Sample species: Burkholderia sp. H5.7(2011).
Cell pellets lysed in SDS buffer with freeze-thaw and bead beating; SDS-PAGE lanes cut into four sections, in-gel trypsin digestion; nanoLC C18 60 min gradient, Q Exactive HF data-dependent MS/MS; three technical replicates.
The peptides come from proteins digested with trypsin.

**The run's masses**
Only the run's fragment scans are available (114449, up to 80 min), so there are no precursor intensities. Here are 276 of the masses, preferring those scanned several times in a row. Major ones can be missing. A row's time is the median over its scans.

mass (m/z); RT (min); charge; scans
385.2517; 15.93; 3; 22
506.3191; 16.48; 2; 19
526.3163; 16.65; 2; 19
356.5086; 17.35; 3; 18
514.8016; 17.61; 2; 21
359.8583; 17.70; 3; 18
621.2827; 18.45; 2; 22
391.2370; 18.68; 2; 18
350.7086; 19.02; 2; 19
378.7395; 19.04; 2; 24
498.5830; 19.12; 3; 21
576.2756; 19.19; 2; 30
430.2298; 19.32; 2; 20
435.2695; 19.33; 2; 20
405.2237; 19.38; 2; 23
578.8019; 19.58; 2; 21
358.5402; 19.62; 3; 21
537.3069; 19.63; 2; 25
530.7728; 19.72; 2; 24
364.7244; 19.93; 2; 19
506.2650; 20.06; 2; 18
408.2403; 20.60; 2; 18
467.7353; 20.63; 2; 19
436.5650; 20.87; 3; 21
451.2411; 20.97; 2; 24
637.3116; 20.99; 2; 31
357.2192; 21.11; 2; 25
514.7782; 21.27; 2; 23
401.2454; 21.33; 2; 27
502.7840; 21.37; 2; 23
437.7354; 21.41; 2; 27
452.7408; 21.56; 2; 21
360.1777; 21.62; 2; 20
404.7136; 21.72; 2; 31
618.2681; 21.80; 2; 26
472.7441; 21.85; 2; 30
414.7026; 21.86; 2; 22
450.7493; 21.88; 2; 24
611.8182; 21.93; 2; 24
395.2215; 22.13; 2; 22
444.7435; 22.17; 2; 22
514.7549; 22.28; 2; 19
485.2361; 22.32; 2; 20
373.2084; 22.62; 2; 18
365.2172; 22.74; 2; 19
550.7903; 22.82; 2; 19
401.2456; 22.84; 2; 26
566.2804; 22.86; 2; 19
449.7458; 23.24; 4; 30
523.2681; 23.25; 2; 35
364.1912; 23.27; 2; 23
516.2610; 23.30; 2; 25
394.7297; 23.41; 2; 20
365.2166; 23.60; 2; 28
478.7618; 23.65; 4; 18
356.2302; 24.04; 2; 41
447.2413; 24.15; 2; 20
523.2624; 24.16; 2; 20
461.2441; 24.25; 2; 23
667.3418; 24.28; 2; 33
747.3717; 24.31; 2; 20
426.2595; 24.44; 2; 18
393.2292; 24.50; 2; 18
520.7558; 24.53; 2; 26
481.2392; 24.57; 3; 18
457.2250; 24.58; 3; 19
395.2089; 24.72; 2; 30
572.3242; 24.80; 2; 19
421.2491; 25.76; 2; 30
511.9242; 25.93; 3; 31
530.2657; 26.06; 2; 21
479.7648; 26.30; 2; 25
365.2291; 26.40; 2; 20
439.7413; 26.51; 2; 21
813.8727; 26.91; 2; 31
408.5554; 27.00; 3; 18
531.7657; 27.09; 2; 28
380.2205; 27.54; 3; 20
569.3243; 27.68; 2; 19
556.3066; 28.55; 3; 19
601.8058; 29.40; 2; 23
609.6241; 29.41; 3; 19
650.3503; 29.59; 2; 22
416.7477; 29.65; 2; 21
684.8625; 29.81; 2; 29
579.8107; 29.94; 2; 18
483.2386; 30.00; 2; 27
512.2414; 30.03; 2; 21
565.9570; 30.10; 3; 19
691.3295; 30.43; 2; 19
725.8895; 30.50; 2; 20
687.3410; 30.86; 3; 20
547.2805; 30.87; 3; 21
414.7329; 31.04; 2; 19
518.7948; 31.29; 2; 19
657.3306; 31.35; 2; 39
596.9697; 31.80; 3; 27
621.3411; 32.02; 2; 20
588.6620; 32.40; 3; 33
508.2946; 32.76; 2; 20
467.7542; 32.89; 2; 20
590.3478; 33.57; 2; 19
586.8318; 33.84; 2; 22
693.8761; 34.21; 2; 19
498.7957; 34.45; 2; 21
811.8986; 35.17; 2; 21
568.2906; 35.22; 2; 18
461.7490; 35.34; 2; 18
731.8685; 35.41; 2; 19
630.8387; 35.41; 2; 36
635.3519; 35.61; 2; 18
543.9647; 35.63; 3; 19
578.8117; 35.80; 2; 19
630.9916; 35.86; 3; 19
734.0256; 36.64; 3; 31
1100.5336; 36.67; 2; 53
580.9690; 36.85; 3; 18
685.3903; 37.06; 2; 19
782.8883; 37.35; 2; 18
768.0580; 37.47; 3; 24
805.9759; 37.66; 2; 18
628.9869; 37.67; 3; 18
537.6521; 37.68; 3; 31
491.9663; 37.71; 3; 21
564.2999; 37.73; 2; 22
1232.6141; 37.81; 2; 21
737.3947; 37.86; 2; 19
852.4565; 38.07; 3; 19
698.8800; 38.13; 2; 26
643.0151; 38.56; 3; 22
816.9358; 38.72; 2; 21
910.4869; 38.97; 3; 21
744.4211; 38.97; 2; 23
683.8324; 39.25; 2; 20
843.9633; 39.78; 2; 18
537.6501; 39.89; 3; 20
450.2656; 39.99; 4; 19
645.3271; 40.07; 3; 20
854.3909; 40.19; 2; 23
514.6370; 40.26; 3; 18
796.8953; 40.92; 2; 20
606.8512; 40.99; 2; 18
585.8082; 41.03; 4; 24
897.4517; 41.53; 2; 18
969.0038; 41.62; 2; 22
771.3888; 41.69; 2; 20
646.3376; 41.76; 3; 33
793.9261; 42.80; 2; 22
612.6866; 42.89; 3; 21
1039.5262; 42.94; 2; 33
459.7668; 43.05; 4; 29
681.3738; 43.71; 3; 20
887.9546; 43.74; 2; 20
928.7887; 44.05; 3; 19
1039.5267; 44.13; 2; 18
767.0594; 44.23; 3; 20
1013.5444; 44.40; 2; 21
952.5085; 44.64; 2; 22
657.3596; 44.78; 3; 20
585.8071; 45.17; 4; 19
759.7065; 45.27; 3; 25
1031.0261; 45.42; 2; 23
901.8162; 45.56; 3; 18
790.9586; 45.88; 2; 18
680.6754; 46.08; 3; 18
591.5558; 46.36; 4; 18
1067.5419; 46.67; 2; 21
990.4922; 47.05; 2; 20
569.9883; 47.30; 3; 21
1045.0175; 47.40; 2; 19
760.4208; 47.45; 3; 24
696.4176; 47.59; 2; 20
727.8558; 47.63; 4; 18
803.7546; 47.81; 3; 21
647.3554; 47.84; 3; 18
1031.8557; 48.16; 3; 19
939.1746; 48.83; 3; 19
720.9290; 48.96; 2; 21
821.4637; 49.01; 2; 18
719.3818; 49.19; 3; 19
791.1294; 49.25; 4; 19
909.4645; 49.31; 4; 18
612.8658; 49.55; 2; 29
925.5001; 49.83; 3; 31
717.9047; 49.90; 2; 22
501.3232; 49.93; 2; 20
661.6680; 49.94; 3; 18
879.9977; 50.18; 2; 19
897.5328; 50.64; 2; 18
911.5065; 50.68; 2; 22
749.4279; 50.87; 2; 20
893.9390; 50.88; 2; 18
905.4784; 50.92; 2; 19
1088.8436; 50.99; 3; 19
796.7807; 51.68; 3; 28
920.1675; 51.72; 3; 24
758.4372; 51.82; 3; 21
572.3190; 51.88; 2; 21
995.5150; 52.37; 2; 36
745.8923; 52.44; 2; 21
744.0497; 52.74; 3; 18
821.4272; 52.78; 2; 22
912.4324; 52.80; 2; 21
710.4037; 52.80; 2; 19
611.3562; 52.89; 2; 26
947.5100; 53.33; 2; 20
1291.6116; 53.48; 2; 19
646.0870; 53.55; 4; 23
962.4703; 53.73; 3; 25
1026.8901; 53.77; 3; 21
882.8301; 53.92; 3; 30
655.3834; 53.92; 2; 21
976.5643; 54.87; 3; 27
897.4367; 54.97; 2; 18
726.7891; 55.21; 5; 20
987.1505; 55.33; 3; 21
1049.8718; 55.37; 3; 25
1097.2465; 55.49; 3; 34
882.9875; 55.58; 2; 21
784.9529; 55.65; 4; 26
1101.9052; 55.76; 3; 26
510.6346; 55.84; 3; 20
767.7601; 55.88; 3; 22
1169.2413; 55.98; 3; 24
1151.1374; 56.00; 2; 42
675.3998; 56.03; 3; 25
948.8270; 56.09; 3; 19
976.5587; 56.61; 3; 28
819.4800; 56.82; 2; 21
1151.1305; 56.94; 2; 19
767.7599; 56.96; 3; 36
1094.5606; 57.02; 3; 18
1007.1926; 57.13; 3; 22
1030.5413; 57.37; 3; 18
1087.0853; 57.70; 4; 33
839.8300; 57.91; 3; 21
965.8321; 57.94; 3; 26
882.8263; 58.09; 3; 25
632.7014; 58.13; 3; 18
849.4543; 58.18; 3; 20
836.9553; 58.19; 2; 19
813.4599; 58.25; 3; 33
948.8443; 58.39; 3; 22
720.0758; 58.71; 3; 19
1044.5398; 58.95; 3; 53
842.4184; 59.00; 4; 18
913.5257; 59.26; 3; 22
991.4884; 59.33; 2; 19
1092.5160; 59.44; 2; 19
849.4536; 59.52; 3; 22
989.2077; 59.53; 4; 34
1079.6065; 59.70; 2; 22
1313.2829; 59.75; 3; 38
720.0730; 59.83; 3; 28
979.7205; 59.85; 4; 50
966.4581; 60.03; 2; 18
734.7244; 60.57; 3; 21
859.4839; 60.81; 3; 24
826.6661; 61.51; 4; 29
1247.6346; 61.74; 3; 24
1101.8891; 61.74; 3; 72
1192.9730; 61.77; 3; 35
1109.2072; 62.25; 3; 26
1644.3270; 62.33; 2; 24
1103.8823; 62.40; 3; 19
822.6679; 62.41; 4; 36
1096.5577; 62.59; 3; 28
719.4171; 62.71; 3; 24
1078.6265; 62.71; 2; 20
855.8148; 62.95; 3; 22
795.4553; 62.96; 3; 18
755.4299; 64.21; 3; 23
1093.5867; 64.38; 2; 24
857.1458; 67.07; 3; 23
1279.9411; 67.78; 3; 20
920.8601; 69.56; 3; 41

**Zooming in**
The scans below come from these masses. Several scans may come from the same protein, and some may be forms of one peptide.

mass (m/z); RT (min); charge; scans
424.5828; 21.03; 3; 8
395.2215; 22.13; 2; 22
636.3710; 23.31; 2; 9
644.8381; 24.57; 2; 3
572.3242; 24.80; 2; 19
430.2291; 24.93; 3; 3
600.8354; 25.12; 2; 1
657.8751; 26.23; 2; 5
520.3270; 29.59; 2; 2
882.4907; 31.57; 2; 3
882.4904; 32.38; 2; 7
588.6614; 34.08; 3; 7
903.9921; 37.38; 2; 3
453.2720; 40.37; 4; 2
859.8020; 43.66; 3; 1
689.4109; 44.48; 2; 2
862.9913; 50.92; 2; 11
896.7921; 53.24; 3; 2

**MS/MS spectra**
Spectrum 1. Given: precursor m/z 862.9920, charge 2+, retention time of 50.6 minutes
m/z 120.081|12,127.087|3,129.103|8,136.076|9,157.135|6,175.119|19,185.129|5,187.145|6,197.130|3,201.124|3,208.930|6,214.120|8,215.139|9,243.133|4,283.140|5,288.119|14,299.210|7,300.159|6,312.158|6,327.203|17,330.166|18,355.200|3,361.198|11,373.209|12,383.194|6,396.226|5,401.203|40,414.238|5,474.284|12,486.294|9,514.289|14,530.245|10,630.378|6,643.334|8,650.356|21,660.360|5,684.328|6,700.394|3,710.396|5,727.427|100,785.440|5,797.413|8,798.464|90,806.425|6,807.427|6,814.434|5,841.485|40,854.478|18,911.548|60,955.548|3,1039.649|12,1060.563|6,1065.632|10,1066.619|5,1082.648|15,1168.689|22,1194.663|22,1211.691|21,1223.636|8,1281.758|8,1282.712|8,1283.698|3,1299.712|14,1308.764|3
Fragment matches: 175.119 is y1 +R, 361.198 is y2 +W, 474.284 is y3 +I, 630.378 is y5 +GV, 727.427 is y6 +P, 798.464 is y7 +A, 911.548 is y8 +I, 1082.648 is y9 +K(carb), 1211.691 is y10 +E, 215.139 is b2 +LT, 330.166 is b3 +D, 401.203 is b4 +A, 514.289 is b5 +I, 643.334 is b6 +E, 814.434 is b7 +K(carb), 710.396 is y6-NH3, 1065.632 is y9-NH3, 1194.663 is y10-NH3, 197.130 is b2-H2O, 312.158 is b3-H2O, 383.194 is b4-H2O, 797.413 is b7-NH3, 187.145 is a2, 373.209 is a4, 486.294 is a5, 854.478 is prec-NH3^2, 157.135 is AI-CO internal, 185.129 is AI internal, 243.133 is IE internal, 288.119 is TDA internal, 300.159 is DAI internal, 396.226 is IEK(carb)-H2O internal, 414.238 is IEK(carb) internal
Likeliest peptide: LTDAIEK(carb)IAPGVIWR 0.90
Source protein: ATP synthase subunit alpha (atpA, A0AA88ZC54, Burkholderia cepacia)

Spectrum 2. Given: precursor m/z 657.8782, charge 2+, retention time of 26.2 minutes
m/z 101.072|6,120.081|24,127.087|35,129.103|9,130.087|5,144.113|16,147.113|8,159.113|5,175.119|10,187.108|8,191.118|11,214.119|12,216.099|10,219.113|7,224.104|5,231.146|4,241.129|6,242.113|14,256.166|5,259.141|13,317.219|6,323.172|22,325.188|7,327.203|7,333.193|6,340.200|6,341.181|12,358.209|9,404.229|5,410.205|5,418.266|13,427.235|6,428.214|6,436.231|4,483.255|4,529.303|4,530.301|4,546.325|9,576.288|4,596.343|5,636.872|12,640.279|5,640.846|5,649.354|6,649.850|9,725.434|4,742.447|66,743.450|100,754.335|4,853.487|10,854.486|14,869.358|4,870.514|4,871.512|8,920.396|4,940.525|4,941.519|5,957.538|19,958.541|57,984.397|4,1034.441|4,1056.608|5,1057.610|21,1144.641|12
Fragment matches: 147.113 is y1 +K, 317.219 is y3 +GI, 418.266 is y4 +T, 546.325 is y5 +Q, 742.447 is y7 +PV, 870.514 is y8 +Q, 957.538 is y9 +S, 1056.608 is y10 +V, 259.141 is b2 +K(carb)S, 358.209 is b3 +V, 129.103 is y1-H2O, 130.087 is y1-NH3, 529.303 is y5-NH3, 853.487 is y8-NH3, 241.129 is b2-H2O, 242.113 is b2-NH3, 340.200 is b3-H2O, 341.181 is b3-NH3, 427.235 is b4-H2O, 428.214 is b4-NH3, 144.113 is a1, 231.146 is a2, 649.354 is prec-NH3^2, 325.188 is QPV internal, 483.255 is PVQTG internal, 596.343 is PVQTGI internal, 101.072 is Imm-Q
Likeliest peptide: K(carb)SVSQPVQTGIK 0.90
Source protein: ATP synthase subunit alpha (atpA, A0AA88ZC54, Burkholderia cepacia)

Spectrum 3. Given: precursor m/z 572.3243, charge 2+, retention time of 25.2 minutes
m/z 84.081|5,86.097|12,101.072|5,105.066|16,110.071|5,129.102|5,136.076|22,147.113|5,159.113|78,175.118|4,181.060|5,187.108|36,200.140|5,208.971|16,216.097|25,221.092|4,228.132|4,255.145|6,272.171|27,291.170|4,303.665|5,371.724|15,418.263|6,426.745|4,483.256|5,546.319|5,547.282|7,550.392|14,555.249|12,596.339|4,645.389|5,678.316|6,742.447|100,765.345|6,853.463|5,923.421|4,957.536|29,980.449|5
Fragment matches: 147.113 is y1 +K, 418.263 is y4 +TGI, 546.319 is y5 +Q, 645.389 is y6 +V, 742.447 is y7 +P, 371.724 is y7^2, 957.536 is y9 +SQ, 187.108 is b2 +SV, 129.102 is y1-H2O, 853.463 is y8-NH3, 426.745 is y8-H2O^2, 159.113 is a2, 200.140 is VQ-CO internal, 216.097 is SQ internal, 228.132 is VQ internal, 483.256 is PVQTG internal, 596.339 is PVQTGI internal, 84.081 is Imm-K-NH3, 86.097 is Imm-L/I, 101.072 is Imm-Q
Likeliest peptide: SVSQPVQTGIK 0.50; alternatively SVSQPVQTGLK 0.50
The sequence fits with Ile and with Leu.
Source protein: ATP synthase subunit alpha (atpA, A0AA88ZC54, Burkholderia cepacia)

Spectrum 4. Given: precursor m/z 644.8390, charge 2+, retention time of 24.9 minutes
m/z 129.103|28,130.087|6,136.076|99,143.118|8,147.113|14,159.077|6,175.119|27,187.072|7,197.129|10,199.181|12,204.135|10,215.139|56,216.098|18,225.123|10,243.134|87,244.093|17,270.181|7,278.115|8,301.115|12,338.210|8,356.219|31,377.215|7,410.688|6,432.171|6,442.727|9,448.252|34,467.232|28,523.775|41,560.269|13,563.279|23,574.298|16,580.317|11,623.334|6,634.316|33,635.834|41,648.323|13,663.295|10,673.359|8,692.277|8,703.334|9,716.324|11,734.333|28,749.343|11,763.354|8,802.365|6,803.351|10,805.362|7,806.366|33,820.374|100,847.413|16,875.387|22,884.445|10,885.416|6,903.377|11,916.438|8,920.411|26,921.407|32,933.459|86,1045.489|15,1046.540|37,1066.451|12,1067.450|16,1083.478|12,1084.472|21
Fragment matches: 147.113 is y1 +K, 204.135 is y2 +G, 648.323 is y5 +RQC(cam), 763.354 is y6 +D, 820.374 is y7 +G, 410.688 is y7^2, 933.459 is y8 +I, 467.232 is y8^2, 1046.540 is y9 +I, 523.775 is y9^2, 580.317 is y10^2 +L, 243.134 is b2 +EL, 356.219 is b3 +I, 129.103 is y1-H2O, 130.087 is y1-NH3, 802.365 is y7-H2O, 803.351 is y7-NH3, 916.438 is y8-NH3, 225.123 is b2-H2O, 338.210 is b3-H2O, 623.334 is b6-H2O, 563.279 is b10-NH3^2, 215.139 is a2, 635.834 is prec-H2O^2
Likeliest peptide: ELIIGDRQC(cam)GK 0.99
Source protein: ATP synthase subunit alpha (atpA, A0AA88ZC54, Burkholderia cepacia)

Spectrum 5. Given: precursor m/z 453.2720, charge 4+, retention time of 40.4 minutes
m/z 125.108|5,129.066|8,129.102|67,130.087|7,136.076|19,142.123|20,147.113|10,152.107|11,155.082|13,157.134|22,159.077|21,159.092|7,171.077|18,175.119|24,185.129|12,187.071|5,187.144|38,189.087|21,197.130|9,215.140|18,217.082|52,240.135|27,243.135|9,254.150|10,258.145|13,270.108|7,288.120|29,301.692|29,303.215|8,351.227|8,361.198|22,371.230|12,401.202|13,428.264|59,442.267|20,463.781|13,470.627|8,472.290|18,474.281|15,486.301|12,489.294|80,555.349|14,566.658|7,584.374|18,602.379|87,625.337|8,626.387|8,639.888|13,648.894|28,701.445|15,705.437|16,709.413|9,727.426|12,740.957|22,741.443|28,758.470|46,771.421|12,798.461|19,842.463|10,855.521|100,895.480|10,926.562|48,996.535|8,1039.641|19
Fragment matches: 147.113 is y1 +K, 303.215 is y2 +R, 489.294 is y3 +W, 602.379 is y4 +I, 301.692 is y4^2, 701.445 is y5 +V, 351.227 is y5^2, 758.470 is y6 +G, 855.521 is y7 +P, 428.264 is y7^2, 926.562 is y8 +A, 463.781 is y8^2, 1039.641 is y9 +I, 584.374 is y10^2 +K, 648.894 is y11^2 +E, 705.437 is y12^2 +I, 470.627 is y12^3, 740.957 is y13^2 +A, 798.461 is y14^2 +D, 215.140 is b2 +LT, 401.202 is b4 +DA, 771.421 is b7 +IEK, 129.102 is y1-H2O, 130.087 is y1-NH3, 741.443 is y6-NH3, 371.230 is y6-NH3^2, 639.888 is y11-H2O^2, 197.130 is b2-H2O, 187.144 is a2, 155.082 is PG internal, 157.134 is AI-CO internal, 159.077 is DA-CO internal, 185.129 is AI internal, 187.071 is DA internal, 189.087 is TD-CO internal, 217.082 is TD internal, 240.135 is EK-H2O internal, 243.135 is IE internal, 254.150 is PGV internal, 258.145 is EK internal, 270.108 is TDA-H2O internal, 288.120 is TDA internal, 442.267 is AIEK internal, 709.413 is PGVIWR internal, 159.092 is Imm-W
Likeliest peptide: LTDAIEKIAPGVIWRK 0.99
Source protein: ATP synthase subunit alpha (atpA, A0AA88ZC54, Burkholderia cepacia)

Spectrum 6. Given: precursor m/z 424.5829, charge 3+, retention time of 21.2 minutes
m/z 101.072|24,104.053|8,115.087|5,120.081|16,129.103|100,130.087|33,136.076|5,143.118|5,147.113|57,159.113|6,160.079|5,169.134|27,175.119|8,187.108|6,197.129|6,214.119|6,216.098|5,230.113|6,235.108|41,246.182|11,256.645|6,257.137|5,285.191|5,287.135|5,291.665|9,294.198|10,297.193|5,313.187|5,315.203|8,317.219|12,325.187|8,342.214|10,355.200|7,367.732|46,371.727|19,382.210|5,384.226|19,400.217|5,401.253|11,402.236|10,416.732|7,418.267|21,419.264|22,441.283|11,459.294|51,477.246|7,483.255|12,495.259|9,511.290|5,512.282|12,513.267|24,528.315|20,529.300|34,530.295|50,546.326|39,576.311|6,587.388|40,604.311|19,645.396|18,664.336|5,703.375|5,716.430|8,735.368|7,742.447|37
Fragment matches: 147.113 is y1 +K, 317.219 is y3 +GI, 159.113 is y3^2, 418.267 is y4 +T, 546.326 is y5 +Q, 645.396 is y6 +V, 742.447 is y7 +P, 371.727 is y7^2, 315.203 is b3 +KSV, 402.236 is b4 +S, 530.295 is b5 +Q, 129.103 is y1-H2O, 130.087 is y1-NH3, 528.315 is y5-H2O, 529.300 is y5-NH3, 297.193 is b3-H2O, 384.226 is b4-H2O, 512.282 is b5-H2O, 513.267 is b5-NH3, 256.645 is b5-H2O^2, 257.137 is b5-NH3^2, 355.200 is b7-NH3^2, 169.134 is PV-CO internal, 187.108 is SV internal, 197.129 is PV internal, 216.098 is SQ internal, 230.113 is QT internal, 287.135 is QTG internal, 325.187 is QPV internal, 400.217 is QTGI internal, 483.255 is PVQTG internal, 101.072 is Imm-Q
Likeliest peptide: KSVSQPVQTGIK 0.50; alternatively KSVSQPVQTGLK 0.50
The sequence fits with Ile and with Leu.
Source protein: ATP synthase subunit alpha (atpA, A0AA88ZC54, Burkholderia cepacia)
Likely interfering peptide: DFKGGVVK, 2+, precursor 425.25. Ions: 246.182 is y2, 459.294 is y5, 587.388 is y6, 604.311 is b6, 703.375 is b7

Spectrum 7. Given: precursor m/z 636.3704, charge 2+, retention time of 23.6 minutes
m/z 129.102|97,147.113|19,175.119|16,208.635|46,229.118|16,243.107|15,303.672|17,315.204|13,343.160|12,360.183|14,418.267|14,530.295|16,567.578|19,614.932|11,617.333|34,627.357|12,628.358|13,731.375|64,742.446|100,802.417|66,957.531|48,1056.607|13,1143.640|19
Fragment matches: 147.113 is y1 +K, 418.267 is y4 +TGI, 742.446 is y7 +PVQ, 957.531 is y9 +SQ, 1056.607 is y10 +V, 1143.640 is y11 +S, 315.204 is b3 +KSV, 530.295 is b5 +SQ, 129.102 is y1-H2O
Likeliest peptide: KSVSQPVQTGIK 0.50; alternatively KSVSQPVQTGLK 0.50
The sequence fits with Ile and with Leu.
Source protein: ATP synthase subunit alpha (atpA, A0AA88ZC54, Burkholderia cepacia)

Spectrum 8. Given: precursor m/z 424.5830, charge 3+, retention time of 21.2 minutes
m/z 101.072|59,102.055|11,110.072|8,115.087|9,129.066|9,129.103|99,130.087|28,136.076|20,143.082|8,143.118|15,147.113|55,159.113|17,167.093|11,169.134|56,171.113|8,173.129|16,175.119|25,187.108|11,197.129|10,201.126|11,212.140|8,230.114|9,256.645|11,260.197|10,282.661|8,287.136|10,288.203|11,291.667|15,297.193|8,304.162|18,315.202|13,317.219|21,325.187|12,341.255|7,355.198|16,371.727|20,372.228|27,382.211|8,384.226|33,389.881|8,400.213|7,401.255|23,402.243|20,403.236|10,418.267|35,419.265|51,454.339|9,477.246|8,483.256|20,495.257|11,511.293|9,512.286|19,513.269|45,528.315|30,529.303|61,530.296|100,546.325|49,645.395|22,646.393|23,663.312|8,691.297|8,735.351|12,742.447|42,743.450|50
Fragment matches: 147.113 is y1 +K, 260.197 is y2 +I, 317.219 is y3 +G, 159.113 is y3^2, 418.267 is y4 +T, 546.325 is y5 +Q, 645.395 is y6 +V, 742.447 is y7 +P, 371.727 is y7^2, 315.202 is b3 +KSV, 530.296 is b5 +SQ, 129.103 is y1-H2O, 130.087 is y1-NH3, 201.126 is y4-NH3^2, 528.315 is y5-H2O, 529.303 is y5-NH3, 297.193 is b3-H2O, 384.226 is b4-H2O, 512.286 is b5-H2O, 513.269 is b5-NH3, 256.645 is b5-H2O^2, 355.198 is b7-NH3^2, 143.118 is GI-CO internal, 169.134 is PV-CO internal, 171.113 is GI internal, 187.108 is SV internal, 197.129 is PV internal, 230.114 is QT internal, 287.136 is QTG internal, 325.187 is QPV internal, 483.256 is PVQTG internal, 101.072 is Imm-Q
Likeliest peptide: KSVSQPVQTGIK 0.50; alternatively KSVSQPVQTGLK 0.50
The sequence fits with Ile and with Leu.
Source protein: ATP synthase subunit alpha (atpA, A0AA88ZC54, Burkholderia cepacia)

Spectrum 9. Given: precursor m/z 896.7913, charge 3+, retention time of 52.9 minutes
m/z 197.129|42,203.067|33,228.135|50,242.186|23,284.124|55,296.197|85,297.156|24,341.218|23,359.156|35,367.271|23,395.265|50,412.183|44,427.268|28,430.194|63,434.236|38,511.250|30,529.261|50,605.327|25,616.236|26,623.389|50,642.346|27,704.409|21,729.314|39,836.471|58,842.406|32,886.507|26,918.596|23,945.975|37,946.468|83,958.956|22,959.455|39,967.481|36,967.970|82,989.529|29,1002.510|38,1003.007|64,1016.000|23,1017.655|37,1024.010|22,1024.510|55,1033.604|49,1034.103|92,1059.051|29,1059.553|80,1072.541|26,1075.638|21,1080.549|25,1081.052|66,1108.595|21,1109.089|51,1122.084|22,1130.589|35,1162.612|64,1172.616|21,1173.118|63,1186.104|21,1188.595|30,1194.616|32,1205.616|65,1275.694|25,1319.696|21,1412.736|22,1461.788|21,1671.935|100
Fragment matches: 434.236 is y4, 704.409 is y6 +VK(carb), 989.529 is y9 +GDI, 1205.616 is y11 +SE, 1024.010 is y18^2, 1080.549 is y19^2 +I, 203.067 is b2 +DS, 359.156 is b4 +VG, 430.194 is b5 +A, 529.261 is b6 +V, 642.346 is b7 +I, 1188.595 is y11-NH3, 958.956 is y17-NH3^2, 284.124 is b3-H2O, 412.183 is b5-H2O, 511.250 is b6-H2O, 228.135 is VGA internal, 341.218 is GAVI internal, 959.455 is y17-NH3^2 13C
Likeliest peptide: DSVGAVILGEYEHISEGDIVK(carb)TTGR 0.40; alternatively none of these 0.60
Source protein: ATP synthase subunit alpha (atpA, A0AA88ZC54, Burkholderia cepacia), if the peptide is right

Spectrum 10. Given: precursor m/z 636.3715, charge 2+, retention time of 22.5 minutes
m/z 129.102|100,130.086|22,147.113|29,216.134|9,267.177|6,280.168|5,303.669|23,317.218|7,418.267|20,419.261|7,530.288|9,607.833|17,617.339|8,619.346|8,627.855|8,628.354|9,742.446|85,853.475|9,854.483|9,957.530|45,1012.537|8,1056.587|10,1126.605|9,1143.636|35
Fragment matches: 147.113 is y1 +K, 317.218 is y3 +GI, 418.267 is y4 +T, 742.446 is y7 +PVQ, 957.530 is y9 +SQ, 1056.587 is y10 +V, 1143.636 is y11 +S, 216.134 is b2 +KS, 530.288 is b5 +VSQ, 854.483 is b8 +PVQ, 1012.537 is b10 +TG, 129.102 is y1-H2O, 130.086 is y1-NH3, 853.475 is y8-NH3, 1126.605 is y11-NH3, 627.855 is prec-NH3^2, 628.354 is prec-NH3^2 13C
Likeliest peptide: KSVSQPVQTGIK 0.50; alternatively KSVSQPVQTGLK 0.50
The sequence fits with Ile and with Leu.
Source protein: ATP synthase subunit alpha (atpA, A0AA88ZC54, Burkholderia cepacia)

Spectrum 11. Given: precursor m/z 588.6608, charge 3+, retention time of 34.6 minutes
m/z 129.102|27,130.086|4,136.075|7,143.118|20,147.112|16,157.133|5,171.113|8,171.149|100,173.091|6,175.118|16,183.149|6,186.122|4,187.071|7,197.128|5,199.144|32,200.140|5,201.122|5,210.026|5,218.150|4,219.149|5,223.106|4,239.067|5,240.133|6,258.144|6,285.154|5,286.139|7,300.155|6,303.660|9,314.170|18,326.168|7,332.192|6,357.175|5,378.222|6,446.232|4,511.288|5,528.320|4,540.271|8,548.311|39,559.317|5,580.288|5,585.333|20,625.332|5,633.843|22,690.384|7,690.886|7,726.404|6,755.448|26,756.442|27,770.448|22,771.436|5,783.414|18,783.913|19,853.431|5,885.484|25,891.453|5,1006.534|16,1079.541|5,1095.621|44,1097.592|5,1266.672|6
Fragment matches: 147.112 is y1 +K, 218.150 is y2 +A, 332.192 is y3 +N, 528.320 is y5 +PV, 585.333 is y6 +G, 770.448 is y8 +GK, 885.484 is y9 +D, 1095.621 is y11 +PI, 548.311 is y11^2, 1266.672 is y13 +GN, 633.843 is y13^2, 690.384 is y14^2 +L, 783.414 is y16^2 +DA, 199.144 is b2 +VV, 314.170 is b3 +D, 129.102 is y1-H2O, 130.086 is y1-NH3, 200.140 is y2-H2O, 201.122 is y2-NH3, 511.288 is y5-NH3, 625.332 is y13-NH3^2, 171.149 is a2, 143.118 is LG-CO internal, 171.113 is LG internal, 186.122 is GK internal, 187.071 is DA internal, 197.128 is PV internal, 285.154 is LGN internal, 286.139 is VDA internal, 300.155 is DAL internal, 326.168 is PID internal, 357.175 is DALG internal, 690.886 is y14^2 13C, 783.913 is y16^2 13C
Likeliest peptide: VVDALGNPIDGKGPVNAK 0.99
Source protein: ATP synthase subunit alpha (atpA, A0AA88ZC54, Burkholderia cepacia)

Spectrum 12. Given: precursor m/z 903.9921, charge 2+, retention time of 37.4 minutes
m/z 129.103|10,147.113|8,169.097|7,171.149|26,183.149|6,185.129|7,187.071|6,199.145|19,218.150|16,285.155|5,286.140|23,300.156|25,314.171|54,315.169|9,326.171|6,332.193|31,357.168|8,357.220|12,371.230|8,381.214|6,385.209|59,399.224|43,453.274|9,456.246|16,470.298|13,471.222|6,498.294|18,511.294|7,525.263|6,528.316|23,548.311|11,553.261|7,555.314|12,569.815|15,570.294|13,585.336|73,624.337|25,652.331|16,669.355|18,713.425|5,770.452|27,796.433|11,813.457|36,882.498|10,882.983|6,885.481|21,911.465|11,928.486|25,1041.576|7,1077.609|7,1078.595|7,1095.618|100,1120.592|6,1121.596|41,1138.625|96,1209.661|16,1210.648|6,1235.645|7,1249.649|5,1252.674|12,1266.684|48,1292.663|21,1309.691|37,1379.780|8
Compared with scan 11, the neutral mass is about 43.01 Da heavier. The peaks in common include scan 11's b2, b3, y1, y2, y3, y5 and y6. Moved by the same mass, divided by the ion's charge: scan 11's y8 to 813.457, y9 to 928.486, y11 to 1138.625, y11^2 to 569.815, y13 to 1309.691.
Fragment matches: 147.113 is y1 +K, 218.150 is y2 +A, 332.193 is y3 +N, 528.316 is y5 +PV, 585.336 is y6 +G, 813.457 is y8 +GK(carb), 928.486 is y9 +D, 1041.576 is y10 +I, 1138.625 is y11 +P, 569.815 is y11^2, 1252.674 is y12 +N, 1309.691 is y13 +G, 199.145 is b2 +VV, 314.171 is b3 +D, 385.209 is b4 +A, 498.294 is b5 +L, 555.314 is b6 +G, 669.355 is b7 +N, 129.103 is y1-H2O, 315.169 is y3-NH3, 511.294 is y5-NH3, 796.433 is y8-NH3, 911.465 is y9-NH3, 1121.596 is y11-NH3, 1235.645 is y12-NH3, 1292.663 is y13-NH3, 652.331 is b7-NH3, 171.149 is a2, 470.298 is a5, 185.129 is AL internal, 187.071 is DA internal, 285.155 is LGN internal, 286.140 is VDA internal, 300.156 is DAL internal, 326.171 is PID internal, 399.224 is VDAL internal
Likeliest peptide: VVDALGNPIDGK(carb)GPVNAK 0.90
Source protein: ATP synthase subunit alpha (atpA, A0AA88ZC54, Burkholderia cepacia)

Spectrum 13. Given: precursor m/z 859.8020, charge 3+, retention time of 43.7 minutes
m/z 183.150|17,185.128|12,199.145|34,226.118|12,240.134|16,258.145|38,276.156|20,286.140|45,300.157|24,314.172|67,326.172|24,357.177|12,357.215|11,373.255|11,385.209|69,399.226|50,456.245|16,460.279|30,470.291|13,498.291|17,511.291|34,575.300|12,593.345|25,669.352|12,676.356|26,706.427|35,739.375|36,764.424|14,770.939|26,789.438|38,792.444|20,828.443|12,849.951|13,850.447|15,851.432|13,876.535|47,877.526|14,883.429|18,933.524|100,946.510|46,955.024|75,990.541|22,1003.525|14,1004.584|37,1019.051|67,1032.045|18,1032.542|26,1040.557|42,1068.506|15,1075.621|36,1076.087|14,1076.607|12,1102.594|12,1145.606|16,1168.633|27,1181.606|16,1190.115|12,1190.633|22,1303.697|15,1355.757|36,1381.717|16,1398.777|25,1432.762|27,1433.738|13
Fragment matches: none made
Likeliest peptide: no confident match

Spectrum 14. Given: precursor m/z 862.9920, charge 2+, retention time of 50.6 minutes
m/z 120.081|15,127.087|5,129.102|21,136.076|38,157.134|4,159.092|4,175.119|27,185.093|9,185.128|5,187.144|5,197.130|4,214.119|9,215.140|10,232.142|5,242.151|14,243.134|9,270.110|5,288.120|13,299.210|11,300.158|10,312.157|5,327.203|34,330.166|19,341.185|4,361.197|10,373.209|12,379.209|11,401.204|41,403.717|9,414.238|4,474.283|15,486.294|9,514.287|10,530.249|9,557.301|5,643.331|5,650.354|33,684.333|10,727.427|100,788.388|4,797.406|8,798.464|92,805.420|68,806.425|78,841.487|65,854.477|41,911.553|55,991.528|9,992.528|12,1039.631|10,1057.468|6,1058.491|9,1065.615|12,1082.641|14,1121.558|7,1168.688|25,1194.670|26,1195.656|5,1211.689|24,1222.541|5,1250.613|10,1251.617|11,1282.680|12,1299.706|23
The same precursor as scan 1 and at about the same time. Shared peaks include that scan's y1, y2, y3, y6, y7, y8, y9 and y10.
Fragment matches: 175.119 is y1 +R, 361.197 is y2 +W, 474.283 is y3 +I, 727.427 is y6 +PGV, 798.464 is y7 +A, 911.553 is y8 +I, 1082.641 is y9 +K(carb), 1211.689 is y10 +E, 215.140 is b2 +LT, 330.166 is b3 +D, 401.204 is b4 +A, 514.287 is b5 +I, 643.331 is b6 +E, 1065.615 is y9-NH3, 1194.670 is y10-NH3, 197.130 is b2-H2O, 312.157 is b3-H2O, 797.406 is b7-NH3, 187.144 is a2, 373.209 is a4, 486.294 is a5, 854.477 is prec-NH3^2, 157.134 is AI-CO internal, 185.128 is AI internal, 243.134 is IE internal, 270.110 is TDA-H2O internal, 288.120 is TDA internal, 300.158 is DAI internal, 414.238 is IEK(carb) internal, 159.092 is Imm-W
Likeliest peptide: LTDAIEK(carb)IAPGVIWR 0.90
Source protein: ATP synthase subunit alpha (atpA, A0AA88ZC54, Burkholderia cepacia)

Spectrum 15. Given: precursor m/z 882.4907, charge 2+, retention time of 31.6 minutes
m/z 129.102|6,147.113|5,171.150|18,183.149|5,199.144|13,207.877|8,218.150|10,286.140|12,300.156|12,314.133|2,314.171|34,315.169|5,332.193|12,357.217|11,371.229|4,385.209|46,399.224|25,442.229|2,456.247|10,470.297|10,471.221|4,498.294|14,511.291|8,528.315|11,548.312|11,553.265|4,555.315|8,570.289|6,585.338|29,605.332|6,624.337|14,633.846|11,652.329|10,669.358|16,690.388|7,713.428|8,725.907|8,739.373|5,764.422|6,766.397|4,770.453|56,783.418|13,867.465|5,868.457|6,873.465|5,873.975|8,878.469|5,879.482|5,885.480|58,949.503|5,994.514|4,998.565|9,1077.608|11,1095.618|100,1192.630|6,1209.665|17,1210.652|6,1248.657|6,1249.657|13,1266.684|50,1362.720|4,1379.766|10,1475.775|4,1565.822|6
Same neutral mass as scan 11, at another charge, but 3 min earlier. Recurring here: that scan's y8, y9, y11, y11^2, y13, y13^2, y14^2 and y16^2.
Fragment matches: 147.113 is y1 +K, 218.150 is y2 +A, 332.193 is y3 +N, 528.315 is y5 +PV, 585.338 is y6 +G, 713.428 is y7 +K, 770.453 is y8 +G, 885.480 is y9 +D, 998.565 is y10 +I, 1095.618 is y11 +P, 548.312 is y11^2, 1209.665 is y12 +N, 605.332 is y12^2, 1266.684 is y13 +G, 633.846 is y13^2, 1379.766 is y14 +L, 690.388 is y14^2, 725.907 is y15^2 +A, 1565.822 is y16 +D, 783.418 is y16^2, 199.144 is b2 +VV, 314.171 is b3 +D, 385.209 is b4 +A, 498.294 is b5 +L, 555.315 is b6 +G, 669.358 is b7 +N, 994.514 is b10 +PID, 129.102 is y1-H2O, 315.169 is y3-NH3, 511.291 is y5-NH3, 867.465 is y9-H2O, 868.457 is y9-NH3, 1077.608 is y11-H2O, 1192.630 is y12-NH3, 1249.657 is y13-NH3, 652.329 is b7-NH3, 171.150 is a2, 470.297 is a5, 873.975 is prec-NH3^2, 286.140 is VDA internal, 300.156 is DAL internal, 399.224 is VDAL internal
Likeliest peptide: VVDALGNPIDGKGPVNAK 0.99
Source protein: ATP synthase subunit alpha (atpA, A0AA88ZC54, Burkholderia cepacia)

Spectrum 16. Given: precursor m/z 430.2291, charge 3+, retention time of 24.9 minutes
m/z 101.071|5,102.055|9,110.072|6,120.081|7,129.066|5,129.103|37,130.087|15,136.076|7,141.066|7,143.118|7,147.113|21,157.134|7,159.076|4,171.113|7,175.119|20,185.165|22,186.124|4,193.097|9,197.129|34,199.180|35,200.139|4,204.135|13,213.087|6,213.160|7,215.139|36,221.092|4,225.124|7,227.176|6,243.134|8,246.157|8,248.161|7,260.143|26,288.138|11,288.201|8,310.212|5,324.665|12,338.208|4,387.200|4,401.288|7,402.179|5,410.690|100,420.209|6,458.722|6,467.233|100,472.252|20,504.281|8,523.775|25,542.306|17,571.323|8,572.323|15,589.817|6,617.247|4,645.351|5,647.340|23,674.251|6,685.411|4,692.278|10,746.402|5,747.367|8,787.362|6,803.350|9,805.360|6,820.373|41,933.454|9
Same neutral mass as scan 4, at another charge and at about the same time. Recurring here: that scan's b2, y1, y2, y7, y7^2, y8, y8^2 and y9^2.
Fragment matches: 147.113 is y1 +K, 204.135 is y2 +G, 324.665 is y5^2 +RQC(cam), 820.373 is y7 +GD, 410.690 is y7^2, 933.454 is y8 +I, 467.233 is y8^2, 523.775 is y9^2 +I, 243.134 is b2 +EL, 129.103 is y1-H2O, 130.087 is y1-NH3, 186.124 is y2-H2O, 803.350 is y7-NH3, 402.179 is y7-NH3^2, 458.722 is y8-NH3^2, 225.124 is b2-H2O, 338.208 is b3-H2O, 102.055 is a1, 215.139 is a2, 143.118 is IG-CO internal, 171.113 is IG internal, 199.180 is LI-CO internal, 227.176 is LI internal, 101.071 is Imm-Q
Likeliest peptide: ELIIGDRQC(cam)GK 0.99
Source protein: ATP synthase subunit alpha (atpA, A0AA88ZC54, Burkholderia cepacia)

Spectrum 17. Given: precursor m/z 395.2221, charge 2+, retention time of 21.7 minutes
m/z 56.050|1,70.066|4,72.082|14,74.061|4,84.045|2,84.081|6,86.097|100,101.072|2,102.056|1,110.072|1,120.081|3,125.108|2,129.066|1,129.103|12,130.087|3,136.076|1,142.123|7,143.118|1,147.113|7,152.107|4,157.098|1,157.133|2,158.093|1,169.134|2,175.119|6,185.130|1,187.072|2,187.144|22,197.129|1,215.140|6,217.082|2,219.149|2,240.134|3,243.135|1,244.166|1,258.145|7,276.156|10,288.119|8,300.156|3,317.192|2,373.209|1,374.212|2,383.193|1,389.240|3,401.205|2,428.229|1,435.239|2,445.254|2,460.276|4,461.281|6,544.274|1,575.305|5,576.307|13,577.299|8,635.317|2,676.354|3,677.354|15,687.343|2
Against scan 5, the neutral mass is about 1020.63 Da lighter. Recurring here: that scan's b2, b4 and y1.
Fragment matches: 147.113 is y1 +K, 276.156 is y2 +E, 389.240 is y3 +I, 460.276 is y4 +A, 575.305 is y5 +D, 676.354 is y6 +T, 215.140 is b2 +LT, 401.205 is b4 +DA, 129.103 is y1-H2O, 130.087 is y1-NH3, 258.145 is y2-H2O, 197.129 is b2-H2O, 383.193 is b4-H2O, 187.144 is a2, 373.209 is a4, 157.133 is AI-CO internal, 185.130 is AI internal, 187.072 is DA internal, 217.082 is TD internal, 243.135 is IE internal, 288.119 is TDA internal, 300.156 is DAI internal, 74.061 is Imm-T, 84.045 is Imm-E-H2O, 84.081 is Imm-K-NH3, 86.097 is Imm-L/I, 102.056 is Imm-E
Likeliest peptide: LTDAIEK 0.99
Source protein: ATP synthase subunit alpha (atpA, A0AA88ZC54, Burkholderia cepacia)

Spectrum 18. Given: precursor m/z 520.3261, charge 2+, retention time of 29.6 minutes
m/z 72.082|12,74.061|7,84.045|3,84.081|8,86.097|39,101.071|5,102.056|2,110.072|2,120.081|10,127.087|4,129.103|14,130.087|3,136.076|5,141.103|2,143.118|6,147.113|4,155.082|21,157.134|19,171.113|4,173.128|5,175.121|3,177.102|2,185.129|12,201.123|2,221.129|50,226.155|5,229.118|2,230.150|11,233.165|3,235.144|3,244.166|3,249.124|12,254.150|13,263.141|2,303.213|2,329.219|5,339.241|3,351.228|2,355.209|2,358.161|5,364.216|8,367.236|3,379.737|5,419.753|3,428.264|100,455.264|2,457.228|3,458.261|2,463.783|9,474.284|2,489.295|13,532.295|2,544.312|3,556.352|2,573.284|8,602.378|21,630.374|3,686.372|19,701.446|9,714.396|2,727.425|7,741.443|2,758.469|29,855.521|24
Compared with scan 5, the neutral mass is about 770.42 Da lighter. The peaks in common include that scan's y3, y4, y5, y5^2, y6, y7, y7^2 and y8^2.
Fragment matches: 147.113 is y1 +K, 303.213 is y2 +R, 489.295 is y3 +W, 602.378 is y4 +I, 701.446 is y5 +V, 351.228 is y5^2, 758.469 is y6 +G, 379.737 is y6^2, 855.521 is y7 +P, 428.264 is y7^2, 463.783 is y8^2 +A, 185.129 is b2 +IA, 129.103 is y1-H2O, 130.087 is y1-NH3, 741.443 is y6-NH3, 419.753 is y7-NH3^2, 455.264 is y8-NH3^2, 157.134 is a2, 127.087 is PG-CO internal, 155.082 is PG internal, 254.150 is PGV internal, 367.236 is PGVI internal, 72.082 is Imm-V, 84.081 is Imm-K-NH3, 86.097 is Imm-L/I
Likeliest peptide: IAPGVIWRK 0.99
Source protein: ATP synthase subunit alpha (atpA, A0AA88ZC54, Burkholderia cepacia)

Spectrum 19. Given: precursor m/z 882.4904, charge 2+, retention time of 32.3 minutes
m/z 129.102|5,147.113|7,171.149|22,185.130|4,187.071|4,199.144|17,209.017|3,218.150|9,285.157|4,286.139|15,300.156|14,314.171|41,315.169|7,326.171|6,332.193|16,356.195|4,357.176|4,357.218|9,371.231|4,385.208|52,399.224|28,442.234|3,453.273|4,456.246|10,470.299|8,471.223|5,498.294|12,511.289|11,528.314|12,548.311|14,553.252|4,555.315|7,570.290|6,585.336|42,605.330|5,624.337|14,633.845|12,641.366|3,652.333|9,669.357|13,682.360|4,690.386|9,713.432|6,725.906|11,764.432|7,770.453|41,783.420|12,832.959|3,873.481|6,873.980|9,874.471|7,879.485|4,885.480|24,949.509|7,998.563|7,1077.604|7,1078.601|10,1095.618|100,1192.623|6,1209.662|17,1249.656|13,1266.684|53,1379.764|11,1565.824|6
Same precursor as scan 15. Recurring here: scan 15's y12^2, y13, y13^2, y14, y14^2, y15^2, y16 and y16^2.
Fragment matches: 147.113 is y1 +K, 218.150 is y2 +A, 332.193 is y3 +N, 528.314 is y5 +PV, 585.336 is y6 +G, 713.432 is y7 +K, 770.453 is y8 +G, 885.480 is y9 +D, 998.563 is y10 +I, 1095.618 is y11 +P, 548.311 is y11^2, 1209.662 is y12 +N, 605.330 is y12^2, 1266.684 is y13 +G, 633.845 is y13^2, 1379.764 is y14 +L, 690.386 is y14^2, 725.906 is y15^2 +A, 1565.824 is y16 +D, 783.420 is y16^2, 832.959 is y17^2 +V, 199.144 is b2 +VV, 314.171 is b3 +D, 385.208 is b4 +A, 498.294 is b5 +L, 555.315 is b6 +G, 669.357 is b7 +N, 129.102 is y1-H2O, 315.169 is y3-NH3, 511.289 is y5-NH3, 1077.604 is y11-H2O, 1192.623 is y12-NH3, 1249.656 is y13-NH3, 652.333 is b7-NH3, 171.149 is a2, 470.299 is a5, 641.366 is a7, 873.481 is prec-H2O^2, 873.980 is prec-NH3^2, 185.130 is AL internal, 187.071 is DA internal, 285.157 is LGN internal, 286.139 is VDA internal, 300.156 is DAL internal, 326.171 is PID internal, 356.195 is ALGN internal, 357.176 is DALG internal, 399.224 is VDAL internal, 1078.601 is y11-H2O 13C
Likeliest peptide: VVDALGNPIDGKGPVNAK 0.99
Source protein: ATP synthase subunit alpha (atpA, A0AA88ZC54, Burkholderia cepacia)

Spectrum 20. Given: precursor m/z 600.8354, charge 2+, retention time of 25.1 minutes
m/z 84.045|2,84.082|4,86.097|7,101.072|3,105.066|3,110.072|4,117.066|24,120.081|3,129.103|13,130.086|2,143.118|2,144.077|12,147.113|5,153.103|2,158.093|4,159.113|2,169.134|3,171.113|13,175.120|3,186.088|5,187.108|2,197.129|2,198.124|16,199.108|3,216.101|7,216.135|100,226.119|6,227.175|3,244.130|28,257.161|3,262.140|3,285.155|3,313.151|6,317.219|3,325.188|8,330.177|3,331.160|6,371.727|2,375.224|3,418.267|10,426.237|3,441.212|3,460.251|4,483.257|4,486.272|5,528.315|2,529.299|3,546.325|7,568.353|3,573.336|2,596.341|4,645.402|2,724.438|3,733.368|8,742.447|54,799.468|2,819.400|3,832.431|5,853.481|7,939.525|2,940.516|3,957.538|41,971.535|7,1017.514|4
Fragment matches: 147.113 is y1 +K, 317.219 is y3 +GI, 418.267 is y4 +T, 546.325 is y5 +Q, 742.447 is y7 +PV, 371.727 is y7^2, 957.538 is y9 +SQ, 244.130 is b2 +(cam)-SV, 331.160 is b3 +S, 129.103 is y1-H2O, 130.086 is y1-NH3, 528.315 is y5-H2O, 529.299 is y5-NH3, 724.438 is y7-H2O, 853.481 is y8-NH3, 939.525 is y9-H2O, 940.516 is y9-NH3, 226.119 is b2-H2O, 313.151 is b3-H2O, 441.212 is b4-H2O, 117.066 is a1, 216.135 is a2, 143.118 is GI-CO internal, 159.113 is VS-CO internal, 169.134 is PV-CO internal, 171.113 is GI internal, 187.108 is VS internal, 197.129 is PV internal, 325.188 is QPV internal, 426.237 is PVQT internal, 483.257 is PVQTG internal, 596.341 is PVQTGI internal, 84.045 is Imm-Q-NH3, 84.082 is Imm-K-NH3, 86.097 is Imm-L/I, 101.072 is Imm-Q
Likeliest peptide: (cam)-SVSQPVQTGIK 0.35; alternatively (cam)-SVSQPVQTGLK 0.35; alternatively none of these 0.30
The sequence fits with Ile and with Leu.
Source protein: ATP synthase subunit alpha (atpA, A0AA88ZC54, Burkholderia cepacia), if the peptide is right

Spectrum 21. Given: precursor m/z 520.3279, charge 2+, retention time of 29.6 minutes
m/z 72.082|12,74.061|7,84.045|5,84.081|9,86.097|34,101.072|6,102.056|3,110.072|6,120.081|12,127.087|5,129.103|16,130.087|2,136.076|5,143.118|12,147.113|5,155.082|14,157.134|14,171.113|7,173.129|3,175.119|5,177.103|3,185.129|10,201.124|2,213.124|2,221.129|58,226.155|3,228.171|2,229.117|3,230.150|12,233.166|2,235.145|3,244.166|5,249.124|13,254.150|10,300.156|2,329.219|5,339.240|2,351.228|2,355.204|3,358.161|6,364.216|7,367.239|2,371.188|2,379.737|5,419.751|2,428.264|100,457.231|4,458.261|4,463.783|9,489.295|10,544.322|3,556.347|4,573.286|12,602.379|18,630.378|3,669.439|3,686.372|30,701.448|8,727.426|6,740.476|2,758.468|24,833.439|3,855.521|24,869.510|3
The same precursor as scan 18 and at about the same time. Recurring here: that scan's y4, y5, y5^2, y6, y6^2, y7, y7^2 and y8^2.
Fragment matches: 147.113 is y1 +K, 489.295 is y3 +WR, 602.379 is y4 +I, 701.448 is y5 +V, 351.228 is y5^2, 758.468 is y6 +G, 379.737 is y6^2, 855.521 is y7 +P, 428.264 is y7^2, 463.783 is y8^2 +A, 185.129 is b2 +IA, 129.103 is y1-H2O, 130.087 is y1-NH3, 419.751 is y7-NH3^2, 157.134 is a2, 127.087 is PG-CO internal, 155.082 is PG internal, 254.150 is PGV internal, 72.082 is Imm-V, 84.081 is Imm-K-NH3, 86.097 is Imm-L/I
Likeliest peptide: IAPGVIWRK 0.99
Source protein: ATP synthase subunit alpha (atpA, A0AA88ZC54, Burkholderia cepacia)

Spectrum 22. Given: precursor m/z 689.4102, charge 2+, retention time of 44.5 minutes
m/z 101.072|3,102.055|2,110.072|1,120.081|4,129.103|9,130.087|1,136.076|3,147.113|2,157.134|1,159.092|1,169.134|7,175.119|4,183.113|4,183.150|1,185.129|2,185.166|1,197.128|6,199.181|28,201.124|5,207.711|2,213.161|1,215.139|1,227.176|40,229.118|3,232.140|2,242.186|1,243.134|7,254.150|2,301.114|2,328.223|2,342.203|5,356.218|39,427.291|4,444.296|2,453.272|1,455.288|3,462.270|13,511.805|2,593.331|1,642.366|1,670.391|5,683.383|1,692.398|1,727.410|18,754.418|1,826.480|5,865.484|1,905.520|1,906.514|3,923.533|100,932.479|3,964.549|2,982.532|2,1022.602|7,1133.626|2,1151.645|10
Fragment matches: 175.119 is y1 +R, 232.140 is y2 +G, 444.296 is y4 +LV, 670.391 is y6 +PE, 727.410 is y7 +G, 826.480 is y8 +V, 923.533 is y9 +P, 462.270 is y9^2, 1022.602 is y10 +V, 511.805 is y10^2, 1151.645 is y11 +E, 227.176 is b2 +IL, 356.218 is b3 +E, 455.288 is b4 +V, 905.520 is y9-H2O, 906.514 is y9-NH3, 1133.626 is y11-H2O, 199.181 is a2, 328.223 is a3, 427.291 is a4, 169.134 is VP-CO internal, 185.166 is LV-CO internal, 197.128 is VP internal, 201.124 is EV-CO internal, 213.161 is LV internal, 215.139 is LE-CO internal, 229.118 is EV internal, 243.134 is LE internal, 254.150 is PVG internal, 342.203 is LEV internal, 593.331 is PVGPEL internal, 102.055 is Imm-E
Likeliest peptide: ILEVPVGPELVGR 0.99
Source protein: ATP synthase subunit alpha (atpA, A0AA88ZC54, Burkholderia cepacia)

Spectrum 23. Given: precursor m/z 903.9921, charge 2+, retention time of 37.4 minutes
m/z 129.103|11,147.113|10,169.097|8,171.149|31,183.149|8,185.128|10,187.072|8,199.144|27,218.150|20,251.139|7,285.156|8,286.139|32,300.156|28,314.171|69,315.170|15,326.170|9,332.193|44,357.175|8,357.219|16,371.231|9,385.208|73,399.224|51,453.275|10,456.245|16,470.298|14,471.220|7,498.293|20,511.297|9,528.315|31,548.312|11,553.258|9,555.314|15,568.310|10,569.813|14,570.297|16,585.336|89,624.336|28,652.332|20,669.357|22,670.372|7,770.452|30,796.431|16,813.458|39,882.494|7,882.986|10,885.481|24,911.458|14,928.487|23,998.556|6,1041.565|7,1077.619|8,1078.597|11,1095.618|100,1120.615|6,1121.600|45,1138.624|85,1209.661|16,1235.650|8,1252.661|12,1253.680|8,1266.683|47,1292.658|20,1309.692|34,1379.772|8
The same precursor as scan 12 and at about the same time. Recurring here: scan 12's y6, y8, y9, y10, y11, y11^2, y12 and y13.
Fragment matches: 147.113 is y1 +K, 218.150 is y2 +A, 332.193 is y3 +N, 528.315 is y5 +PV, 585.336 is y6 +G, 813.458 is y8 +GK(carb), 928.487 is y9 +D, 1041.565 is y10 +I, 1138.624 is y11 +P, 569.813 is y11^2, 1252.661 is y12 +N, 1309.692 is y13 +G, 199.144 is b2 +VV, 314.171 is b3 +D, 385.208 is b4 +A, 498.293 is b5 +L, 555.314 is b6 +G, 669.357 is b7 +N, 129.103 is y1-H2O, 315.170 is y3-NH3, 568.310 is y6-NH3, 796.431 is y8-NH3, 911.458 is y9-NH3, 1120.615 is y11-H2O, 1121.600 is y11-NH3, 1235.650 is y12-NH3, 1292.658 is y13-NH3, 652.332 is b7-NH3, 171.149 is a2, 470.298 is a5, 185.128 is AL internal, 187.072 is DA internal, 285.156 is LGN internal, 286.139 is VDA internal, 300.156 is DAL internal, 326.170 is PID internal, 357.175 is DALG internal, 399.224 is VDAL internal
Likeliest peptide: VVDALGNPIDGK(carb)GPVNAK 0.90
Source protein: ATP synthase subunit alpha (atpA, A0AA88ZC54, Burkholderia cepacia)

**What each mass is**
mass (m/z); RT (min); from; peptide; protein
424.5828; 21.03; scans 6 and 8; KSVSQPVQTGIK (I or L uncertain); atpA
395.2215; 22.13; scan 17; LTDAIEK; atpA
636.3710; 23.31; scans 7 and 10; KSVSQPVQTGIK (I or L uncertain); atpA
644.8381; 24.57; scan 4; ELIIGDRQC(cam)GK; atpA
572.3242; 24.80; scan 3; SVSQPVQTGIK (I or L uncertain); atpA
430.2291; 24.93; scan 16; ELIIGDRQC(cam)GK; atpA
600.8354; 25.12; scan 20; (cam)-SVSQPVQTGIK (only a guess); atpA, if the peptide is right
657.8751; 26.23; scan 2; K(carb)SVSQPVQTGIK; atpA
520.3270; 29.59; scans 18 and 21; IAPGVIWRK; atpA
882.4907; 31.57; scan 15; VVDALGNPIDGKGPVNAK; atpA
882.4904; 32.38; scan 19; VVDALGNPIDGKGPVNAK; atpA
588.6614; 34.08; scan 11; VVDALGNPIDGKGPVNAK; atpA
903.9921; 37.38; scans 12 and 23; VVDALGNPIDGK(carb)GPVNAK; atpA
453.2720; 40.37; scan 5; LTDAIEKIAPGVIWRK; atpA
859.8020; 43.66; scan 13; unassigned; -
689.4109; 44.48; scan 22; ILEVPVGPELVGR; atpA
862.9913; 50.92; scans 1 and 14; LTDAIEK(carb)IAPGVIWR; atpA
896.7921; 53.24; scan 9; DSVGAVILGEYEHISEGDIVK(carb)TTGR (only a guess); atpA, if the peptide is right

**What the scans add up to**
- Scans 1, 2, 3, 4, 5, 6, 7, 8, 10, 11, 12, 14, 15, 16, 17, 18, 19, 21, 22 and 23: 9 peptides of ATP synthase subunit alpha (atpA, A0AA88ZC54, Burkholderia cepacia). These scans cover residues 94-151 and 165-175 of its 513 residues. Scans 9 and 20 may belong here too.